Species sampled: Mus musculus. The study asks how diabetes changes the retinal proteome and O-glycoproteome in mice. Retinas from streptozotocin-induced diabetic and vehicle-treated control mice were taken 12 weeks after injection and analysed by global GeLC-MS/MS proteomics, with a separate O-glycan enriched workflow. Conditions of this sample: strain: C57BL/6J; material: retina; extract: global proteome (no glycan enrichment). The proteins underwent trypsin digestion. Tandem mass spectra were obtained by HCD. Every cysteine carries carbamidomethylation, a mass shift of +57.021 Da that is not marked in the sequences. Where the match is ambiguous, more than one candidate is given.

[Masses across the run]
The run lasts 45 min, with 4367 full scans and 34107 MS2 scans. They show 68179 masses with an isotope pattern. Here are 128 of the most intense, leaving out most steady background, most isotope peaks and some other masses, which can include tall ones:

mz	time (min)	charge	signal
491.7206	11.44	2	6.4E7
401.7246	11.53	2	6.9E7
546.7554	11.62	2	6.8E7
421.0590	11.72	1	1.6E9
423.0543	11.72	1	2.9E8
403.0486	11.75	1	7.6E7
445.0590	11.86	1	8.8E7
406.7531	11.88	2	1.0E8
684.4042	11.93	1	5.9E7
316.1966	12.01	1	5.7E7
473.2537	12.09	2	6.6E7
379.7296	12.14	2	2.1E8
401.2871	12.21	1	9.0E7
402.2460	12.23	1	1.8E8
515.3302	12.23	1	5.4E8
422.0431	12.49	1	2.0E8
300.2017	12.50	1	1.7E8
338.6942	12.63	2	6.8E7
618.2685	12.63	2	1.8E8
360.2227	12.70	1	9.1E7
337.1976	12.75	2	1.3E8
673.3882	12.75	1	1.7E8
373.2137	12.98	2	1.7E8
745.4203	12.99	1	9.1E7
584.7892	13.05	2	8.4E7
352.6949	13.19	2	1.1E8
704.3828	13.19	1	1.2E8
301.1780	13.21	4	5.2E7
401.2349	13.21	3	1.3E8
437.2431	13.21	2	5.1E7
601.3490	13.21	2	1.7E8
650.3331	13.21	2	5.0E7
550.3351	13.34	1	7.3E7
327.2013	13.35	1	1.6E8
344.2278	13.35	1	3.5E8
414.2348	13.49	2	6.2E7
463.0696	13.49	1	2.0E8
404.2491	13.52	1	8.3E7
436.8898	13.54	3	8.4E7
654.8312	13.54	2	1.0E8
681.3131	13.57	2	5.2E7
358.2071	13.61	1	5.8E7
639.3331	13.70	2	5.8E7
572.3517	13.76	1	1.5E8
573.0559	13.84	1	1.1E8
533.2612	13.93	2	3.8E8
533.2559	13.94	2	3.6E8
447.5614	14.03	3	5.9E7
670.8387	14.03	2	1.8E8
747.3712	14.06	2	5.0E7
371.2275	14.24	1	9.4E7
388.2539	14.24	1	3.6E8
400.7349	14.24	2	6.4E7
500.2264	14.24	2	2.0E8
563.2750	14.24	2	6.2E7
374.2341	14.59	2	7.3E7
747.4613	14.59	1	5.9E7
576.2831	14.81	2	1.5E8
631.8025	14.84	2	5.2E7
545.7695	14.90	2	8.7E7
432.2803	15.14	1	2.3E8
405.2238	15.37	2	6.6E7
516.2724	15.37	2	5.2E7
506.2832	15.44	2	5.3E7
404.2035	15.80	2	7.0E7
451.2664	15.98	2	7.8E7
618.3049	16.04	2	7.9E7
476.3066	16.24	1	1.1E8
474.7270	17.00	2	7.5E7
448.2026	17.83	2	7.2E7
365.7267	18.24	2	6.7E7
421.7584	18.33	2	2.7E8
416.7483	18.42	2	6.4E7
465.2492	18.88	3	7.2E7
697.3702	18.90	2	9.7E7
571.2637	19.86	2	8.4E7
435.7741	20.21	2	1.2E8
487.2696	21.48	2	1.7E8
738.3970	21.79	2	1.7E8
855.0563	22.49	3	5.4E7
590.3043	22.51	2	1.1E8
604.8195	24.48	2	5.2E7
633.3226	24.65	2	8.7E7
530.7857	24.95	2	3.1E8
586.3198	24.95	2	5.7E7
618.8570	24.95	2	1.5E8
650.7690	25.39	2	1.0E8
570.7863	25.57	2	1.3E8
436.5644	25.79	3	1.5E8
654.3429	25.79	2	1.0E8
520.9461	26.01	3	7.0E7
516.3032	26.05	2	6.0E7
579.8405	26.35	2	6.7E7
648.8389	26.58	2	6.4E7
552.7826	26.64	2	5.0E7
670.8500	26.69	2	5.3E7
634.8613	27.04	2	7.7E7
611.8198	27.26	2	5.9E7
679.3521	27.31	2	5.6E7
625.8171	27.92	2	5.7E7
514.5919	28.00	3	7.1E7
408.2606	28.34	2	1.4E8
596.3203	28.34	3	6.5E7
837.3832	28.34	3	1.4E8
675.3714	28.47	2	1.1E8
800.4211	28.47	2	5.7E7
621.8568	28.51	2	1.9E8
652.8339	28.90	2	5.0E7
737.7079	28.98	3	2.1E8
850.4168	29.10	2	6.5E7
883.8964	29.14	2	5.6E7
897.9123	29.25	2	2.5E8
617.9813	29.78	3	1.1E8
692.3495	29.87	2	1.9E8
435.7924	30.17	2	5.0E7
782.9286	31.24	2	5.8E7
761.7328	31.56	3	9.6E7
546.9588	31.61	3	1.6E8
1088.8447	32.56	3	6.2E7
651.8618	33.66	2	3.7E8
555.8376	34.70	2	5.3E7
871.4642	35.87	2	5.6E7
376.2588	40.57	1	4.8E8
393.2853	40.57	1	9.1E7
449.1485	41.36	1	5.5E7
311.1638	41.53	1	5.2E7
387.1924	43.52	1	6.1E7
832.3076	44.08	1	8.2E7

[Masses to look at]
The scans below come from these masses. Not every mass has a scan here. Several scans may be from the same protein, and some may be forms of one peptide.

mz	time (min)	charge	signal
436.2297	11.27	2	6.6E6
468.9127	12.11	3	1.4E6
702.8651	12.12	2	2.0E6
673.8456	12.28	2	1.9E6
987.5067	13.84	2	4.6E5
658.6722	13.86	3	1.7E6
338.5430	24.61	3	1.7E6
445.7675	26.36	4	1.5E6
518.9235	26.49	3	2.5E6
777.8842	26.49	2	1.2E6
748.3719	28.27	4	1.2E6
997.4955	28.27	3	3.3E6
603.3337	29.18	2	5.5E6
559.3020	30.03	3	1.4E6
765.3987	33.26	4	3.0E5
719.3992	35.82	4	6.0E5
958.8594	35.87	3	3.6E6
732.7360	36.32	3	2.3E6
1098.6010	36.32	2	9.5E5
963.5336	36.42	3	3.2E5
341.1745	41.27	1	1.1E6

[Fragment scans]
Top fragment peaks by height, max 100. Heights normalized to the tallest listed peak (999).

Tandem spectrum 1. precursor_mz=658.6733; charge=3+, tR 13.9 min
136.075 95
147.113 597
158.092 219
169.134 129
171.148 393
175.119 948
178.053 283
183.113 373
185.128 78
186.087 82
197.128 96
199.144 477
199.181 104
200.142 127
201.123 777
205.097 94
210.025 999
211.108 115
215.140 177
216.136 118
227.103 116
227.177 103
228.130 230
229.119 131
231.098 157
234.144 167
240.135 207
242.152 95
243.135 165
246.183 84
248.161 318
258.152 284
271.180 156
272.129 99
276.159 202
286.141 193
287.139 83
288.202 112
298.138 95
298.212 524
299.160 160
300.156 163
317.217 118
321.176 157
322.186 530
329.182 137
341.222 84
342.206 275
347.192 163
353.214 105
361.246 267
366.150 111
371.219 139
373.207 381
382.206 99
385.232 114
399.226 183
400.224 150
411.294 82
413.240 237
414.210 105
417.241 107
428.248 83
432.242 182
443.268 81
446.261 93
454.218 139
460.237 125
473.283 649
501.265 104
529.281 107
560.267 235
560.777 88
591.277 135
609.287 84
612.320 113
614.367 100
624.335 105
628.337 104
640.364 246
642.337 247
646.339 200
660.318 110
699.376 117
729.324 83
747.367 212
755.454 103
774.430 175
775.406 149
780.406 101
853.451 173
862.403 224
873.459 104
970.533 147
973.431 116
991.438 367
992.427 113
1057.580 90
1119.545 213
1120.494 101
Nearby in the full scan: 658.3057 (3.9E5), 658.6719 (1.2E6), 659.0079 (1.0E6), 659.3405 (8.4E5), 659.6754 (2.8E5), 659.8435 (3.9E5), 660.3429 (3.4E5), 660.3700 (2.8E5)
Assignment: EVSSKEEQSPVKAEVAEK
Confidence: 99%
Other possibilities: -
Marked peaks: 147.113 (y1); 201.123 (a2); 211.108 (b2-H2O); 229.119 (b2); 276.159 (y2); 298.138 (b3-H2O); 329.182 (y3-H2O); 347.192 (y3); 428.248 (y4-H2O); 446.261 (y4); 628.337 (y6-H2O); 646.339 (y6); 660.318 (b6); 774.430 (y7); 873.459 (y16^2+); 1057.580 (y10)

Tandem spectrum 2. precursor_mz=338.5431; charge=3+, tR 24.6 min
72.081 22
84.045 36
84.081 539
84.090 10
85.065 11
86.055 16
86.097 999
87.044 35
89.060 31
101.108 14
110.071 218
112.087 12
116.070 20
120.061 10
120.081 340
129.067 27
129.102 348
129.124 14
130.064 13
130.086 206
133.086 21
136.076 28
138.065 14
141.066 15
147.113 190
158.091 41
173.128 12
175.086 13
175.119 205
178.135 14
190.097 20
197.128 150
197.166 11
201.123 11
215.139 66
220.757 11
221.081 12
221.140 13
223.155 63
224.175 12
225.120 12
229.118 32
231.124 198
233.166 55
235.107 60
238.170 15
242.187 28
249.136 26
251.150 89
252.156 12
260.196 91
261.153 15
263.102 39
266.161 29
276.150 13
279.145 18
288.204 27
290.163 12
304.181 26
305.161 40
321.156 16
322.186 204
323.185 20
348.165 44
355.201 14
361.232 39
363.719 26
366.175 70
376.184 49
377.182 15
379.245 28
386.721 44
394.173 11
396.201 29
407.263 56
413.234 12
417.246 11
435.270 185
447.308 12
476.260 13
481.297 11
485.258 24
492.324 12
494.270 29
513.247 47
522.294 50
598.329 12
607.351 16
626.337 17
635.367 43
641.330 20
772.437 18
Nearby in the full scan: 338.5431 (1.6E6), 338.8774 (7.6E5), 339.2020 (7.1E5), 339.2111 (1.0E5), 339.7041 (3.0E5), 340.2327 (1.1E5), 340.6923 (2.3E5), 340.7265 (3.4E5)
Assignment: LKHLDFLK
Confidence: 99%
Other possibilities: -
Marked peaks: 84.081 (K-NH3 immonium); 86.097 (L/I immonium); 101.108 (K immonium); 110.071 (H immonium); 120.081 (F immonium); 129.102 (y1-H2O); 130.086 (y1-NH3); 147.113 (y1); 201.123 (internal LD-CO); 223.155 (internal HL-CO); 224.175 (b2-H2O); 229.118 (internal LD); 235.107 (internal DF-CO); 242.187 (b2); 251.150 (internal HL); 260.196 (y2); 263.102 (internal DF); 266.161 (internal KH); 304.181 (b5^2+); 361.232 (b3-H2O); 366.175 (internal HLD); 376.184 (internal LDF); 379.245 (b3); 386.721 (y6^2+); 407.263 (y3); 492.324 (b4); 494.270 (internal KHLD); 513.247 (internal HLDF); 522.294 (y4); 607.351 (b5); 635.367 (y5); 772.437 (y6)

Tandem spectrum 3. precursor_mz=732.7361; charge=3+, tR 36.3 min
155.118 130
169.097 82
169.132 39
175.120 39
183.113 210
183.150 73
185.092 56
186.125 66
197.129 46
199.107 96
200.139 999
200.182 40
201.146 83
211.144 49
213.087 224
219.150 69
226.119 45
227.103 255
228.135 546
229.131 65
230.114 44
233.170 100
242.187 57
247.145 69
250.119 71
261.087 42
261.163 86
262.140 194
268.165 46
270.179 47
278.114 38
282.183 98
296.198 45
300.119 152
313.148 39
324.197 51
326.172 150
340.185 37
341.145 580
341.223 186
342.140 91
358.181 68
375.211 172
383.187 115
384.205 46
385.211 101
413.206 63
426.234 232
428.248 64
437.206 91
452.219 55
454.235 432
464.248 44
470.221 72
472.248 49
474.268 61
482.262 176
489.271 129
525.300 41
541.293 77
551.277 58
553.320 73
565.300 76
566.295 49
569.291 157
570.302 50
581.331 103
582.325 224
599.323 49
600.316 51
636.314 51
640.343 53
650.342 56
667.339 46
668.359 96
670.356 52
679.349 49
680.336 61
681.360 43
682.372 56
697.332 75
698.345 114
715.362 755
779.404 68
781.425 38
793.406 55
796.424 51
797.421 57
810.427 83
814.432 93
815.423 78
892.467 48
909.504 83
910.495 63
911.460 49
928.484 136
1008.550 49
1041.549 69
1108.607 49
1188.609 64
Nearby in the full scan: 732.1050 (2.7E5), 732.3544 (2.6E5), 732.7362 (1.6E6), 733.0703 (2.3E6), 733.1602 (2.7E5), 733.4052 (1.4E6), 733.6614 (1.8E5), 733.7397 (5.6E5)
Assignment: NLISPDLGVVFLNVPENLKD
Confidence: 99%
Other possibilities: -
Marked peaks: 200.139 (a2); 228.135 (b2); 262.140 (y2); 270.179 (internal LGV); 300.119 (internal SPD); 324.197 (b3-NH3); 326.172 (internal PDL); 341.145 (internal PEN); 341.223 (b3); 358.181 (y6^2+); 385.211 (internal DLGV); 413.206 (internal ISPD); 428.248 (b4); 472.248 (y4-NH3); 474.268 (internal VFLN); 482.262 (internal PDLGV); 489.271 (y4); 525.300 (b5); 581.331 (internal PDLGVV); 582.325 (internal PENLK); 698.345 (y6-NH3); 715.362 (y6); 793.406 (b8-NH3); 796.424 (y7-H2O); 810.427 (b8); 814.432 (y7); 892.467 (b9-NH3); 909.504 (b9); 911.460 (y8-NH3); 928.484 (y8); 1041.549 (y9); 1188.609 (y10)

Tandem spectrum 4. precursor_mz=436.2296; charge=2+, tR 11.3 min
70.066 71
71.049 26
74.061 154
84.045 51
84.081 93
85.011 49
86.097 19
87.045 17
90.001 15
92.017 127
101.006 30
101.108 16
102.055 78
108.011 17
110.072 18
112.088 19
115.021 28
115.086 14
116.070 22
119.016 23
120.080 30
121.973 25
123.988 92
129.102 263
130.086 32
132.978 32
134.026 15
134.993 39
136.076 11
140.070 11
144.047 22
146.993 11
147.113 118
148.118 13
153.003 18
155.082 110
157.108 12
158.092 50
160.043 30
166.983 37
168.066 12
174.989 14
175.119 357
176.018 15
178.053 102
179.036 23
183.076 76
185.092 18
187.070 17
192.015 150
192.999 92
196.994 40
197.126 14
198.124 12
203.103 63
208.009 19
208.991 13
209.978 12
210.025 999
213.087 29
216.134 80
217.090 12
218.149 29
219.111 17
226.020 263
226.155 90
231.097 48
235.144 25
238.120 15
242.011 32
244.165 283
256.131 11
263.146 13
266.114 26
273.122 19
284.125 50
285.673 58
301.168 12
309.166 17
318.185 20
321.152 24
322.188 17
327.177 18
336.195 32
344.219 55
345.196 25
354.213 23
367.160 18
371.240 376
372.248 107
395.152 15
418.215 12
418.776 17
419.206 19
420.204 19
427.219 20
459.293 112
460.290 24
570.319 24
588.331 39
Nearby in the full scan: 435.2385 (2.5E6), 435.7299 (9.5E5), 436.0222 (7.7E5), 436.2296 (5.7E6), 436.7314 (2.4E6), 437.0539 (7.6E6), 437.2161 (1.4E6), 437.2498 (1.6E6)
Assignment: [Gln->pyro-Glu]-QATESKPK
Confidence: 99%
Other possibilities: -
Marked peaks: 70.066 (P immonium); 74.061 (T immonium); 84.045 (a1); 84.081 (K-NH3 immonium); 101.108 (K immonium); 102.055 (E immonium); 129.102 (y1-H2O); 130.086 (y1-NH3); 147.113 (y1); 148.118 (y1 13C); 155.082 (a2); 183.076 (b2); 226.155 (y2-H2O); 244.165 (y2); 256.131 (a3); 266.114 (b3-H2O); 284.125 (b3); 336.195 (y6-H2O^2+); 345.196 (y6^2+); 395.152 (b4-H2O); 427.219 (precursor-H2O^2+); 459.293 (y4); 570.319 (y5-H2O); 588.331 (y5)

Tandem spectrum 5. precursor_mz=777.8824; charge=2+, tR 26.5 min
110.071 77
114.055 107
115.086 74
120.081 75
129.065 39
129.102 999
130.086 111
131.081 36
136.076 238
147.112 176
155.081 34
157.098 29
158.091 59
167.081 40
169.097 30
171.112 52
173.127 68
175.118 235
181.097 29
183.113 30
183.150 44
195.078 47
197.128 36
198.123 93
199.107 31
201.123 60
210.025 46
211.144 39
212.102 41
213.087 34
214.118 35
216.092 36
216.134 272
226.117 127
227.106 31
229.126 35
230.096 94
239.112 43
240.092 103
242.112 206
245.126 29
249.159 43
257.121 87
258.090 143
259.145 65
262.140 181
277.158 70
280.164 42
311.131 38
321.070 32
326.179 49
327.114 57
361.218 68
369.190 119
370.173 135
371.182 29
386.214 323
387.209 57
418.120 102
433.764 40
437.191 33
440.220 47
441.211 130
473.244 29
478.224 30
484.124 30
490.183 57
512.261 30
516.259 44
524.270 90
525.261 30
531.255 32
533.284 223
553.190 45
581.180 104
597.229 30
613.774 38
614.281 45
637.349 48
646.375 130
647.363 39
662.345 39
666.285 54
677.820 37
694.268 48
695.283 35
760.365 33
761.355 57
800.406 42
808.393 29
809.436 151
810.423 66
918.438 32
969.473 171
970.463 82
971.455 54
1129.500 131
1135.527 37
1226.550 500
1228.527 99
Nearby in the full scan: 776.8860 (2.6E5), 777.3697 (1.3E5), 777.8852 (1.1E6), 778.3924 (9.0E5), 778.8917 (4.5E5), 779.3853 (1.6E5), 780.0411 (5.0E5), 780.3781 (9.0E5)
Assignment: LSKPCCYIFPGGR
Confidence: 99%
Other possibilities: -
Marked peaks: 120.081 (F immonium); 136.076 (Y immonium); 158.091 (y1-NH3); 173.127 (a2); 175.118 (y1); 183.113 (b2-H2O); 201.123 (b2); 212.102 (internal PGG); 369.190 (y4-NH3); 386.214 (y4); 418.120 (internal PCC); 516.259 (y5-NH3); 533.284 (y5); 613.774 (y10^2+); 614.281 (y10^2+ 13C); 646.375 (y6); 677.820 (y11^2+); 694.268 (internal PCCYI); 809.436 (y7); 969.473 (y8); 1129.500 (y9); 1226.550 (y10)

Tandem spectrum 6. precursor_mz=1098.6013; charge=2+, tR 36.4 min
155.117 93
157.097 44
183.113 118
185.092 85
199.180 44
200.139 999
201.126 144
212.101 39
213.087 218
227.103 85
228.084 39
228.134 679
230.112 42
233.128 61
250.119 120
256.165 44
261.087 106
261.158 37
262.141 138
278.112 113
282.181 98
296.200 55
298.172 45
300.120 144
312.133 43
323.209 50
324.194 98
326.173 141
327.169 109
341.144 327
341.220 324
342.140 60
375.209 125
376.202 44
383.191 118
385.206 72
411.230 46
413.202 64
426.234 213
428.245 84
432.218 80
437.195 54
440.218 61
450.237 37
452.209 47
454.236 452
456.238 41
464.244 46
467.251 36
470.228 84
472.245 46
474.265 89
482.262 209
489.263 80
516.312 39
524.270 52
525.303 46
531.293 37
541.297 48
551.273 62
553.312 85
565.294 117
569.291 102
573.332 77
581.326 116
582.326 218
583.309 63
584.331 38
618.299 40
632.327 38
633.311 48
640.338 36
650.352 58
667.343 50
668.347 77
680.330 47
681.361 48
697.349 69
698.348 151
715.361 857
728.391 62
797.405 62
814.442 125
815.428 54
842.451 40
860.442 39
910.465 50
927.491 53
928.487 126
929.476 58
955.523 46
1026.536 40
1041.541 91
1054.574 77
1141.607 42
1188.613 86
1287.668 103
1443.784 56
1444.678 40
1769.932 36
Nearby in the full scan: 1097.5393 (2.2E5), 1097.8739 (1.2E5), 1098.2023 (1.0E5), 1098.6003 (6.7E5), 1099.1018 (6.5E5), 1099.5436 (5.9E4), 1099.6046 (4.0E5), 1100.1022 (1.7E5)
The same neutral mass as scan 3, at another charge and at about the same time. Shared peaks include that scan's b5, y2, y4, y6, y7, y8, y9 and y10.
Assignment: NLISPDLGVVFLNVPENLKD
Confidence: 99%
Other possibilities: -
Marked peaks: 157.097 (internal GV); 185.092 (internal SP); 200.139 (a2); 213.087 (internal PD); 227.103 (internal PE); 228.134 (b2); 256.165 (internal GVV); 261.158 (internal FL); 262.141 (y2); 300.120 (internal SPD); 323.209 (b3-H2O); 324.194 (b3-NH3); 326.173 (internal PDL); 341.144 (internal PEN); 341.220 (b3); 383.191 (internal PDLG); 385.206 (internal DLGV); 411.230 (b4-NH3); 413.202 (internal ISPD); 428.245 (b4); 472.245 (y4-NH3); 482.262 (internal PDLGV); 489.263 (y4); 525.303 (b5); 581.326 (internal PDLGVV); 582.326 (internal PENLK); 618.299 (y5); 640.338 (b6); 697.349 (y6-H2O); 698.348 (y6-NH3); 715.361 (y6); 797.405 (y7-NH3); 814.442 (y7); 910.465 (y8-H2O); 928.487 (y8); 1041.541 (y9); 1188.613 (y10); 1443.784 (y13)

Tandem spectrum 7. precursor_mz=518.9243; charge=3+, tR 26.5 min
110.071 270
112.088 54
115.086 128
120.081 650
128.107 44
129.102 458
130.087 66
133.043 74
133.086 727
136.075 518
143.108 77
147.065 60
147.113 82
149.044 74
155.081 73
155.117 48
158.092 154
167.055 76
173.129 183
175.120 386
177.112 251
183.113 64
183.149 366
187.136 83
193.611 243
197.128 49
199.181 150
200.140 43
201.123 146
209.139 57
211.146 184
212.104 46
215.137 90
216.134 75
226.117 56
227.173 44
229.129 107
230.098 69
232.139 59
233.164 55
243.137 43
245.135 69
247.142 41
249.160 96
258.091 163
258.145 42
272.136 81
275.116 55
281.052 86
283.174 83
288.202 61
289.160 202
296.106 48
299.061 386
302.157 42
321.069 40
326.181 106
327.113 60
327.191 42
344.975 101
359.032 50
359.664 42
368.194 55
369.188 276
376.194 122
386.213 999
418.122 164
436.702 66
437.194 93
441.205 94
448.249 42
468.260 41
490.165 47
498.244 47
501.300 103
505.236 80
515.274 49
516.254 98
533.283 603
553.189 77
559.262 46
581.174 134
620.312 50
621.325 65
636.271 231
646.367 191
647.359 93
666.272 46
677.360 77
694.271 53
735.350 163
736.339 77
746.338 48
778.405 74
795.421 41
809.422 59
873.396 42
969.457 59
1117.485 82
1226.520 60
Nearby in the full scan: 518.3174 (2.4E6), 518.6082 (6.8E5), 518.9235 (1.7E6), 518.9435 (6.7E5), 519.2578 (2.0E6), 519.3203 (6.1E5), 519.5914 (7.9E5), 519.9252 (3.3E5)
The same neutral mass as scan 5, at another charge and at about the same time. The peaks in common include that scan's b2, y1, y4, y5, y6, y7 and y8.
Assignment: LSKPCCYIFPGGR
Confidence: 99%
Other possibilities: -
Marked peaks: 112.088 (R-NH3 immonium); 120.081 (F immonium); 133.043 (C(cam) immonium); 136.075 (Y immonium); 158.092 (y1-NH3); 173.129 (a2); 175.120 (y1); 183.113 (b2-H2O); 193.611 (y4^2+); 201.123 (b2); 212.104 (internal PGG); 232.139 (y2); 272.136 (y3-NH3); 289.160 (y3); 369.188 (y4-NH3); 386.213 (y4); 418.122 (internal PCC); 516.254 (y5-NH3); 533.283 (y5); 646.367 (y6); 694.271 (internal PCCYI); 746.338 (b6); 809.422 (y7); 969.457 (y8)

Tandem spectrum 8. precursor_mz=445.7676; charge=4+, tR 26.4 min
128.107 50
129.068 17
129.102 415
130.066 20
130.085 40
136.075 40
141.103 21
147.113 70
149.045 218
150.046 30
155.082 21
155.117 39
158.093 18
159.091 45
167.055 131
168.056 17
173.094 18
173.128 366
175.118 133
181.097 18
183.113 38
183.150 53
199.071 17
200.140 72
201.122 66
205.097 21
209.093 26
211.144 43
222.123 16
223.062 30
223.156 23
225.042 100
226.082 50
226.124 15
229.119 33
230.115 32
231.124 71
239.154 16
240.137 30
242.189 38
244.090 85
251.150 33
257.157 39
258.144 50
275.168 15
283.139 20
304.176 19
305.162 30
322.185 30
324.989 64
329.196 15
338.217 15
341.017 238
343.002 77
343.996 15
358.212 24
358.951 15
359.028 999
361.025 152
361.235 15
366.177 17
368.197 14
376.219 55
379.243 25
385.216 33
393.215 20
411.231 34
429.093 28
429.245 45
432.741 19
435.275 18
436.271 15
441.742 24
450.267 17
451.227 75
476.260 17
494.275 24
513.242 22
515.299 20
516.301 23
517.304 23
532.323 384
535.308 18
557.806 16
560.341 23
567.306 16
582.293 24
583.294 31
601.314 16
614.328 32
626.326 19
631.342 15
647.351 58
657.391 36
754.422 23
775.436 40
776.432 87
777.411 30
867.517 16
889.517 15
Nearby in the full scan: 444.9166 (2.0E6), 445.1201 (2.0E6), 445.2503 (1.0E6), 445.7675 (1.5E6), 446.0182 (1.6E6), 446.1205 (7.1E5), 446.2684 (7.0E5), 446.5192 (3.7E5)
Compared with scan 2, the neutral mass is about 766.43 Da heavier. Shared peaks include scan 2's b2, b3, b5^2+ and y1.
Assignment: LKHLDFLKQPLATQK
Confidence: 90%
Other possibilities: -
Marked peaks: 129.102 (y1-H2O); 130.085 (y1-NH3); 147.113 (y1); 242.189 (b2); 258.144 (y2-NH3); 275.168 (y2); 304.176 (b5^2+); 329.196 (y6^2+); 358.212 (y3-H2O); 361.235 (b3-H2O); 376.219 (y3); 379.243 (b3); 429.245 (y4-H2O); 560.341 (y5); 657.391 (y6); 754.422 (b6); 867.517 (b7)

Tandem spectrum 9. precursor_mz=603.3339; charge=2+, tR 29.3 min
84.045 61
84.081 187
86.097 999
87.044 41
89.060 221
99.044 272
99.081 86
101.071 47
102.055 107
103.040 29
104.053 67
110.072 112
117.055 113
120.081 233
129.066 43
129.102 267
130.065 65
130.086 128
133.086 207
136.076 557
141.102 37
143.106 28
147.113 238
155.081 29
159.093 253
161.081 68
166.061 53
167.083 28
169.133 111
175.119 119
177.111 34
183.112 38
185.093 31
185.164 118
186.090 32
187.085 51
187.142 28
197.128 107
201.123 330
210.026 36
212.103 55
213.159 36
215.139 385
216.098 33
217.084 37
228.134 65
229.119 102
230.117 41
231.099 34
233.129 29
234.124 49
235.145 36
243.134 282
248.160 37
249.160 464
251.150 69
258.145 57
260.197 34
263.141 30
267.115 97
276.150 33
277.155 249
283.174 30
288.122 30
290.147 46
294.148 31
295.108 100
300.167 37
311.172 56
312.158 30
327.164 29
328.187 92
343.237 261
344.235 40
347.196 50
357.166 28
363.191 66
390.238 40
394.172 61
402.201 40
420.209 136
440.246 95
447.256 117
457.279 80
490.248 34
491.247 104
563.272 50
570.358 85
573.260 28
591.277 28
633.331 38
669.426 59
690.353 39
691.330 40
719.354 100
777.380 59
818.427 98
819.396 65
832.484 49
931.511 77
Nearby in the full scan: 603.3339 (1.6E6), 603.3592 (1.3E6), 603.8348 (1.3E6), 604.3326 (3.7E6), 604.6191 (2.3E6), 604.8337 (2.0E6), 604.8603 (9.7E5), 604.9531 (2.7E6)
Assignment: LEMYVLNPVK
Confidence: 99%
Other possibilities: -
Marked peaks: 84.045 (E-H2O immonium); 84.081 (K-NH3 immonium); 86.097 (L/I immonium); 102.055 (E immonium); 104.053 (M immonium); 129.102 (y1-H2O); 130.086 (y1-NH3); 136.076 (Y immonium); 147.113 (y1); 215.139 (a2); 243.134 (b2); 311.172 (internal NPV); 343.237 (y3); 440.246 (y4-NH3); 457.279 (y4); 570.358 (y5); 669.426 (y6); 832.484 (y7)

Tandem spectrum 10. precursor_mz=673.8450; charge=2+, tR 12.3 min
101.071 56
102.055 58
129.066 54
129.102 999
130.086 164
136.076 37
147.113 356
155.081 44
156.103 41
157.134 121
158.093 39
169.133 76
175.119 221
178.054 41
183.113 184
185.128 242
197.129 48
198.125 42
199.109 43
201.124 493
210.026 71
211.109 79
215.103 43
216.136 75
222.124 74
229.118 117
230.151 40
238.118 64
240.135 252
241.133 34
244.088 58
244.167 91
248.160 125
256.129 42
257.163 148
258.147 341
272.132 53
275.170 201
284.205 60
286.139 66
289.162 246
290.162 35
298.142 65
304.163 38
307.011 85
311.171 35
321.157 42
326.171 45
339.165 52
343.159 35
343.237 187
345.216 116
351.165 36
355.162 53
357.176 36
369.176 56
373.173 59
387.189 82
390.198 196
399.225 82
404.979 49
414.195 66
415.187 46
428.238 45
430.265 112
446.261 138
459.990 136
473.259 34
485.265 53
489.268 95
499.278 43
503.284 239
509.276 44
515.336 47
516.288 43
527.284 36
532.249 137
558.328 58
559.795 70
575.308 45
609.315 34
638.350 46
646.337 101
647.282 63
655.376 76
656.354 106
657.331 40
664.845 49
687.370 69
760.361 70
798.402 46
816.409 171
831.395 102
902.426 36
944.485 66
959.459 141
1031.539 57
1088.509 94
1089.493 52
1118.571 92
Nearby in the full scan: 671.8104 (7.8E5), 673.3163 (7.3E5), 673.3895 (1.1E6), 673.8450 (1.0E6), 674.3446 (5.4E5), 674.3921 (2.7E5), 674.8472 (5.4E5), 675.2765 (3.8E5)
Against scan 1, the neutral mass is about 627.32 Da lighter. The peaks in common include that scan's b2 and y1. Moved by the same mass, divided by the ion's charge: that scan's y10 to 430.265 (y4 here), y16^2+ to 559.795 (y10^2+ here).
Assignment: EVSSKEEQSPVK
Confidence: 99%
Other possibilities: -
Marked peaks: 101.071 (Q immonium); 102.055 (a1); 129.102 (y1-H2O); 130.086 (y1-NH3); 147.113 (y1); 201.124 (a2); 211.109 (b2-H2O); 229.118 (b2); 298.142 (b3-H2O); 343.237 (y3); 369.176 (internal KEE-H2O); 387.189 (internal KEE); 430.265 (y4); 558.328 (y5); 559.795 (y10^2+); 609.315 (y11^2+); 664.845 (precursor-H2O^2+); 687.370 (y6); 798.402 (y7-H2O); 816.409 (y7); 1031.539 (y9); 1118.571 (y10)

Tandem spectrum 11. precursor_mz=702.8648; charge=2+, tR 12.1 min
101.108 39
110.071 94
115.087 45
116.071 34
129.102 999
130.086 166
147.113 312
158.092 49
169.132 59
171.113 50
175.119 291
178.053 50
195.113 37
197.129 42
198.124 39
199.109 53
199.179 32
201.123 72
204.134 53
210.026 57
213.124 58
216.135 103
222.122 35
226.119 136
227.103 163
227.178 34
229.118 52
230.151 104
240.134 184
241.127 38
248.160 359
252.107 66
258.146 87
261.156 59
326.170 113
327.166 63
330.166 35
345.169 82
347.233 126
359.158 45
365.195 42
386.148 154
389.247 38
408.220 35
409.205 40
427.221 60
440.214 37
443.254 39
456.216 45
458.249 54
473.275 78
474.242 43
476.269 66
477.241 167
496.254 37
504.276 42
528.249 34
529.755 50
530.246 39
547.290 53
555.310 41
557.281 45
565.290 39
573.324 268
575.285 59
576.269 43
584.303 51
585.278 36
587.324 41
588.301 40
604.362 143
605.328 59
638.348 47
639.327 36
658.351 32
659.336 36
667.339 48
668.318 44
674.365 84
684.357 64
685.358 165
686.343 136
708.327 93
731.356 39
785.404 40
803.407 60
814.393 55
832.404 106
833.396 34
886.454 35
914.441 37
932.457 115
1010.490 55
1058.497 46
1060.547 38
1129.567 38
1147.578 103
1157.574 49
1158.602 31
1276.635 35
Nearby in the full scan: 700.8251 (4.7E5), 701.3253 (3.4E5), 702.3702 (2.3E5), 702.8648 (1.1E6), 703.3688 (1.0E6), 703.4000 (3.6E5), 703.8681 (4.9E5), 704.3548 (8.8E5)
Assignment: KESKEETPEVTK
Confidence: 99%
Other possibilities: -
Marked peaks: 101.108 (a1); 129.102 (y1-H2O); 130.086 (y1-NH3); 147.113 (y1); 230.151 (a2); 240.134 (b2-H2O); 248.160 (y2); 258.146 (b2); 326.170 (internal PEV); 327.166 (b3-H2O); 330.166 (internal EVT); 347.233 (y3); 427.221 (internal TPEV); 473.275 (b4); 476.269 (y4); 529.755 (b9^2+); 555.310 (y5-H2O); 565.290 (y10-H2O^2+); 573.324 (y5); 584.303 (b5-H2O); 585.278 (b5-NH3); 674.365 (y6); 731.356 (b6); 785.404 (y7-H2O); 803.407 (y7); 814.393 (b7-H2O); 832.404 (b7); 914.441 (y8-H2O); 932.457 (y8); 1058.497 (b9); 1060.547 (y9); 1129.567 (y10-H2O); 1147.578 (y10); 1157.574 (b10); 1276.635 (y11)

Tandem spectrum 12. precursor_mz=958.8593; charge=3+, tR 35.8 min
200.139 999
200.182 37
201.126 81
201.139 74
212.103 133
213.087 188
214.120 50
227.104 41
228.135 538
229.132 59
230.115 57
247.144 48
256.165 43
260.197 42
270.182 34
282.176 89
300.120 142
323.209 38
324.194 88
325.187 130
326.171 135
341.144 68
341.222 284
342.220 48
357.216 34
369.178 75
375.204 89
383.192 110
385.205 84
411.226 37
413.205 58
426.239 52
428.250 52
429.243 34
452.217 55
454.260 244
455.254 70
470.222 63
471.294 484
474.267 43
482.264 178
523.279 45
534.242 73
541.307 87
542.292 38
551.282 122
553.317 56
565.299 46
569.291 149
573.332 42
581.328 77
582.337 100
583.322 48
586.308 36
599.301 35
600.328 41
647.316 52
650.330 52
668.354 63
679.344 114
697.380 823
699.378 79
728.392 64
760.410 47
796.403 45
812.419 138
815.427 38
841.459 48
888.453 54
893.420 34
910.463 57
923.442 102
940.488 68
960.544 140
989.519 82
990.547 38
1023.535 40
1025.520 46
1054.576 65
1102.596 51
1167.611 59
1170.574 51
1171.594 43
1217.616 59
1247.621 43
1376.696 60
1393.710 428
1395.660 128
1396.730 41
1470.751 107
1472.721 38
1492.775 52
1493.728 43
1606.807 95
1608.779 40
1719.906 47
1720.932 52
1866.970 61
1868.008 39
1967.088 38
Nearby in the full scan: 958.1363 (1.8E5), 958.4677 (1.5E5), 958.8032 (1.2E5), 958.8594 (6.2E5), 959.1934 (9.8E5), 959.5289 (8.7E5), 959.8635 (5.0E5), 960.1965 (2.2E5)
Against scan 6, the neutral mass is about 678.37 Da heavier. Recurring here: that scan's b2, b3 and b4. Shifted by that mass: scan 6's y2 to 940.488 (y8 here), y4 to 1167.611 (y10 here), y6 to 1393.710 (y12 here), y9 to 1719.906 (y15 here), y10 to 1866.970 (y16 here).
Assignment: NLISPDLGVVFLNVPENLKDPEPNIK
Confidence: 90%
Other possibilities: -
Marked peaks: 200.139 (a2); 212.103 (internal PN); 213.087 (internal PD); 228.135 (b2); 247.144 (internal VF); 256.165 (internal GVV); 260.197 (y2); 270.182 (internal LGV); 300.120 (internal SPD); 323.209 (b3-H2O); 324.194 (b3-NH3); 325.187 (internal PNI); 326.171 (internal PDL); 341.144 (internal PEN); 341.222 (b3); 357.216 (y3-NH3); 383.192 (internal PDLG); 385.205 (internal DLGV); 411.226 (b4-NH3); 428.250 (b4); 454.260 (y4-NH3); 470.222 (internal KDPE); 471.294 (y4); 474.267 (internal VFLN); 551.282 (internal PEPNI); 581.328 (internal PDLGVV); 600.328 (y5); 697.380 (y6); 812.419 (y7); 940.488 (y8); 990.547 (b10-H2O); 1167.611 (y10); 1376.696 (y12-NH3); 1393.710 (y12); 1492.775 (y13); 1606.807 (y14); 1719.906 (y15); 1866.970 (y16)

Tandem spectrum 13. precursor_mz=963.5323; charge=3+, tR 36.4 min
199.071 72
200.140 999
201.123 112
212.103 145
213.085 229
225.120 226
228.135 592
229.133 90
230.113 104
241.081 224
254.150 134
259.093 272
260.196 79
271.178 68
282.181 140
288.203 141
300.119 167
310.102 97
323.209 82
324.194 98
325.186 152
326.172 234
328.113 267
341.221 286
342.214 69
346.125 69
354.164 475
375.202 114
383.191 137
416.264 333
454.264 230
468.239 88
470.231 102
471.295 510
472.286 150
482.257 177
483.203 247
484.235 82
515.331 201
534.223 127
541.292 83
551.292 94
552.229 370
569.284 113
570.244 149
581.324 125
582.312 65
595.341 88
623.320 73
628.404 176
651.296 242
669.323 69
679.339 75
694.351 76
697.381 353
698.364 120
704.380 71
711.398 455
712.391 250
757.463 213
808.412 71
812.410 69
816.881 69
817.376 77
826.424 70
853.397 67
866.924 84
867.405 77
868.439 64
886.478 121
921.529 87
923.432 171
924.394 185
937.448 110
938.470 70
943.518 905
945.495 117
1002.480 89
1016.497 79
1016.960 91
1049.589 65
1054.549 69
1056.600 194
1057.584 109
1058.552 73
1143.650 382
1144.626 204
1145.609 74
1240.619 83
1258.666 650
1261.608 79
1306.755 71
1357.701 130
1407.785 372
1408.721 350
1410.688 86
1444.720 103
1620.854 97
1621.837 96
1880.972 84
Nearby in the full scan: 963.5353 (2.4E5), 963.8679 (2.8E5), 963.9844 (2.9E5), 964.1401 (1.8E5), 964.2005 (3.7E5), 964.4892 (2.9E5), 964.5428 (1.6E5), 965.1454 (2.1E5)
Assignment: NLISPDLGVVFLNVPENLKDPE[Methyl]PNIK
Confidence: 30%
Other possibilities: NLISPDLGVVFLNVPE[Methyl]NLKDPEPNIK, 10%
The peaks do not settle the modification site.
Marked peaks (top candidate): 200.140 (a2); 228.135 (b2); 260.196 (y2); 300.119 (internal SPD); 323.209 (b3-H2O); 324.194 (b3-NH3); 325.186 (internal PNI); 326.172 (internal PDL); 341.221 (b3); 375.202 (internal FLN); 383.191 (internal PDLG); 454.264 (y4-NH3); 471.295 (y4); 482.257 (internal PDLGV); 704.380 (y12^2+); 711.398 (y6); 808.412 (y7-H2O); 826.424 (y7); 1049.589 (y9-H2O); 1620.854 (y14)

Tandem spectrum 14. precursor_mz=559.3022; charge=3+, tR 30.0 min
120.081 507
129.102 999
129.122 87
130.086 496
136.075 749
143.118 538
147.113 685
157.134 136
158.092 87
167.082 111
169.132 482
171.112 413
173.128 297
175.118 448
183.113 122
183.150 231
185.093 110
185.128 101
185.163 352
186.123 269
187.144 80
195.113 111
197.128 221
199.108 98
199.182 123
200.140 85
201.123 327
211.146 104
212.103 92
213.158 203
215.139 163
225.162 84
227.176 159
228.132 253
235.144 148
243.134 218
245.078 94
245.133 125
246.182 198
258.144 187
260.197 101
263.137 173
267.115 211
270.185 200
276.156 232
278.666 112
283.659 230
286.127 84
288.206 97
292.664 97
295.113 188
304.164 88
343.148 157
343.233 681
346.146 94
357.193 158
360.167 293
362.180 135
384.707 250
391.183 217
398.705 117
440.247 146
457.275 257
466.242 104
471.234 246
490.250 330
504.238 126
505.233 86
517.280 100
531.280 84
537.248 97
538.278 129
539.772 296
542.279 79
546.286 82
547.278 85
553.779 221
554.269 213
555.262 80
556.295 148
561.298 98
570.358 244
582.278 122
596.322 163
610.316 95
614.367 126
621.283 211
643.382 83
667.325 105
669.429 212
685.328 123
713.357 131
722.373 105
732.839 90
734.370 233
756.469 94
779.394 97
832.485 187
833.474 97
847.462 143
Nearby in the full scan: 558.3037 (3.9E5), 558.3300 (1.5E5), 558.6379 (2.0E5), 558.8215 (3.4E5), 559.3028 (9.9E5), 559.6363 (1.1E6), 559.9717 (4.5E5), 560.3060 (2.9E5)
Assignment: M[Oxidation]GVGKLE[Dehydrated]MYVLNPVK
Confidence: 35%
Other possibilities: MGVGKLE[Dehydrated]M[Oxidation]YVLNPVK, 15%
The peaks do not settle the modification site.
Marked peaks (top candidate): 129.102 (y1-H2O); 130.086 (y1-NH3); 136.075 (Y immonium); 147.113 (y1); 245.133 (b5^2+); 246.182 (y2); 286.127 (b3-H2O); 292.664 (b6-H2O^2+); 343.148 (b4-H2O); 343.233 (y3); 357.193 (b7^2+); 440.247 (y4-NH3); 457.275 (y4); 471.234 (b5-H2O); 504.238 (b9^2+); 553.779 (b10^2+); 570.358 (y5); 610.316 (b11^2+); 667.325 (b12^2+); 669.429 (y6); 713.357 (b7); 832.485 (y7)

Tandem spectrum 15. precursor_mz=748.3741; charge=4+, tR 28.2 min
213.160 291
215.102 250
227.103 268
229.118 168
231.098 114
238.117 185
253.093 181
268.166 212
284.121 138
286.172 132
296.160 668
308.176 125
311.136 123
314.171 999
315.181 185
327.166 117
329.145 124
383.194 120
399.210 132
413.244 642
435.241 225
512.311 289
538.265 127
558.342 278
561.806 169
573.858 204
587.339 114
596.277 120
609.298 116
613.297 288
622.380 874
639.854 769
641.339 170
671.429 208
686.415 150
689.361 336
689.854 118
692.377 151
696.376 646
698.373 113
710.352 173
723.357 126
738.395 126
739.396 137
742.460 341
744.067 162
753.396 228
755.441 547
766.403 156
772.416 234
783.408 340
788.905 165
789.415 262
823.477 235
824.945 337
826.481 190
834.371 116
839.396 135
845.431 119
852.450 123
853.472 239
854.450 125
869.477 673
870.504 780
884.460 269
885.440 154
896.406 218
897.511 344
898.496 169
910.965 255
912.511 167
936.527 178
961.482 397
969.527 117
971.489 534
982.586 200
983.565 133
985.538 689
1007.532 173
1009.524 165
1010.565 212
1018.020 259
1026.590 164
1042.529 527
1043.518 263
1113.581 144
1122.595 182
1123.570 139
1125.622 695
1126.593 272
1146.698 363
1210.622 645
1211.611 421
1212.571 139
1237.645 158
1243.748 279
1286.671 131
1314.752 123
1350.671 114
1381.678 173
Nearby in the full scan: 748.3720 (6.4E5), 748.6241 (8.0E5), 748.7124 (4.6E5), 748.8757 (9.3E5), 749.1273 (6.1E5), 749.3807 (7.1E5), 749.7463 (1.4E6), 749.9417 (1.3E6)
Assignment: [Acetyl]-ATVVVEATEPEPSGSIGNPAASTSPSLSHR
Confidence: 90%
Other possibilities: -
Marked peaks: 215.102 (b2); 286.172 (a3); 296.160 (b3-H2O); 314.171 (b3); 327.166 (internal PAAS); 329.145 (internal PSGS); 399.210 (y3); 413.244 (b4); 512.311 (b5); 641.339 (b6); 696.376 (y6); 783.408 (y7); 884.460 (y8); 971.489 (y9); 1042.529 (y10); 1113.581 (y11); 1210.622 (y12); 1381.678 (y14)

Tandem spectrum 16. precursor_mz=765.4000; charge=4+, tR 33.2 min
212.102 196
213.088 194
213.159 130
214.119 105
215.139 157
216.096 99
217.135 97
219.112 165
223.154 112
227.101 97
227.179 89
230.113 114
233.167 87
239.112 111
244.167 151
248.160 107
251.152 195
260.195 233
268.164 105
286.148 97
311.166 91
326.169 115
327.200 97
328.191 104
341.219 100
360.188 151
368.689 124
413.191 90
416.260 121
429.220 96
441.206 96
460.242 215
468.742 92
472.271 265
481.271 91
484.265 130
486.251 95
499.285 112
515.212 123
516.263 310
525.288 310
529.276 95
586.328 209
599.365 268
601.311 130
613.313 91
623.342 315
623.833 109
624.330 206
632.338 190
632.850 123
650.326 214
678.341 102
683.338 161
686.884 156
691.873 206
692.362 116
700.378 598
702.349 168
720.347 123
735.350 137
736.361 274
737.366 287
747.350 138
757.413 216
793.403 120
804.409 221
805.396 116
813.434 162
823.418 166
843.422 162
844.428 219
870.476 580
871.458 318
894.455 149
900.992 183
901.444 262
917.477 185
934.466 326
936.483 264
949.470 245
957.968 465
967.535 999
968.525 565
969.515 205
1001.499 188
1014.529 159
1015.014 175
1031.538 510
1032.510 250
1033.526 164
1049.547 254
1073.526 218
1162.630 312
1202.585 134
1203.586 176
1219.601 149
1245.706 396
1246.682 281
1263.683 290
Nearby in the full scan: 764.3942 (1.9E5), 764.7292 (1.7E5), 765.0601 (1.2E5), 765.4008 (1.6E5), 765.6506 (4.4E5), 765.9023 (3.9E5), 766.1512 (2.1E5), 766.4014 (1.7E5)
Assignment: HLDRVDSILLTHIGDDNLPGINSM[Oxidation]LQR
Confidence: 99%
Other possibilities: -
Marked peaks: 223.154 (a2); 251.152 (b2); 268.164 (internal LPG); 286.148 (y2-NH3); 368.689 (b6^2+); 416.260 (y3); 460.242 (b8-NH3^2+); 468.742 (b8^2+); 484.265 (y9-CH4SO^2+); 516.263 (y9^2+); 525.288 (b9^2+); 586.328 (y5-CH4SO); 623.342 (b11-H2O^2+); 623.833 (b11-NH3^2+); 650.326 (y5); 678.341 (y12-H2O^2+); 691.873 (b12-H2O^2+); 692.362 (b12-NH3^2+); 736.361 (b6); 747.350 (y6-NH3); 757.413 (b13^2+); 805.396 (b7-H2O); 823.418 (b7); 870.476 (y8-CH4SO); 934.466 (y8); 936.483 (b8); 949.470 (b17-NH3^2+); 957.968 (b17^2+); 1014.529 (b18^2+); 1031.538 (y9); 1049.547 (b9); 1162.630 (b10); 1219.601 (y22^2+); 1245.706 (b11-H2O); 1246.682 (b11-NH3); 1263.683 (b11)

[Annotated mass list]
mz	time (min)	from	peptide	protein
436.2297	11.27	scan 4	[Gln->pyro-Glu]-QATESKPK	Map1b
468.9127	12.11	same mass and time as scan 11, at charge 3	KESKEETPEVTK	Map1b
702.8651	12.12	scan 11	KESKEETPEVTK	Map1b
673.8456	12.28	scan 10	EVSSKEEQSPVK	Map1b
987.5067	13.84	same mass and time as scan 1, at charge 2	EVSSKEEQSPVKAEVAEK	Map1b
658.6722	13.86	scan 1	EVSSKEEQSPVKAEVAEK	Map1b
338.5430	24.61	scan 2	LKHLDFLK	Map1b
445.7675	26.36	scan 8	LKHLDFLKQPLATQK	Map1b
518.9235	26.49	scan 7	LSKPCCYIFPGGR	Map1b (or a close relative)
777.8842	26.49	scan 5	LSKPCCYIFPGGR	Map1b (or a close relative)
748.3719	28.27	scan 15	[Acetyl]-ATVVVEATEPEPSGSIGNPAASTSPSLSHR	Map1b
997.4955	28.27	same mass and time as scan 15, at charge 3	[Acetyl]-ATVVVEATEPEPSGSIGNPAASTSPSLSHR	Map1b
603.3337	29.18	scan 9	LEMYVLNPVK	Map1b
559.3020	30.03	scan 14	M[Oxidation]GVGKLE[Dehydrated]MYVLNPVK (only a guess)	Map1b, if the peptide is right
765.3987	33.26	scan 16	HLDRVDSILLTHIGDDNLPGINSM[Oxidation]LQR	Map1b
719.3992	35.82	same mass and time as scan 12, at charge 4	NLISPDLGVVFLNVPENLKDPEPNIK	Map1b
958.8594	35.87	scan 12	NLISPDLGVVFLNVPENLKDPEPNIK	Map1b
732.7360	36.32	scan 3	NLISPDLGVVFLNVPENLKD	Map1b
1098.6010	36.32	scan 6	NLISPDLGVVFLNVPENLKD	Map1b
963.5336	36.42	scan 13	NLISPDLGVVFLNVPENLKDPE[Methyl]PNIK (only a guess)	Map1b, if the peptide is right
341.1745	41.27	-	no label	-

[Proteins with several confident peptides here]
- Scans 1, 2, 3, 4, 5, 6, 7, 8, 9, 10, 11, 12, 15 and 16: 12 peptides of Microtubule-associated protein 1B (Map1b, P14873). These scans cover residues 2-31, 257-269, 300-326, 348-373, 420-429, 505-519, 559-570 and 606-631 of its 2464 residues. 1 of the peptides could also come from a close relative. Scans 13 and 14 may belong here too.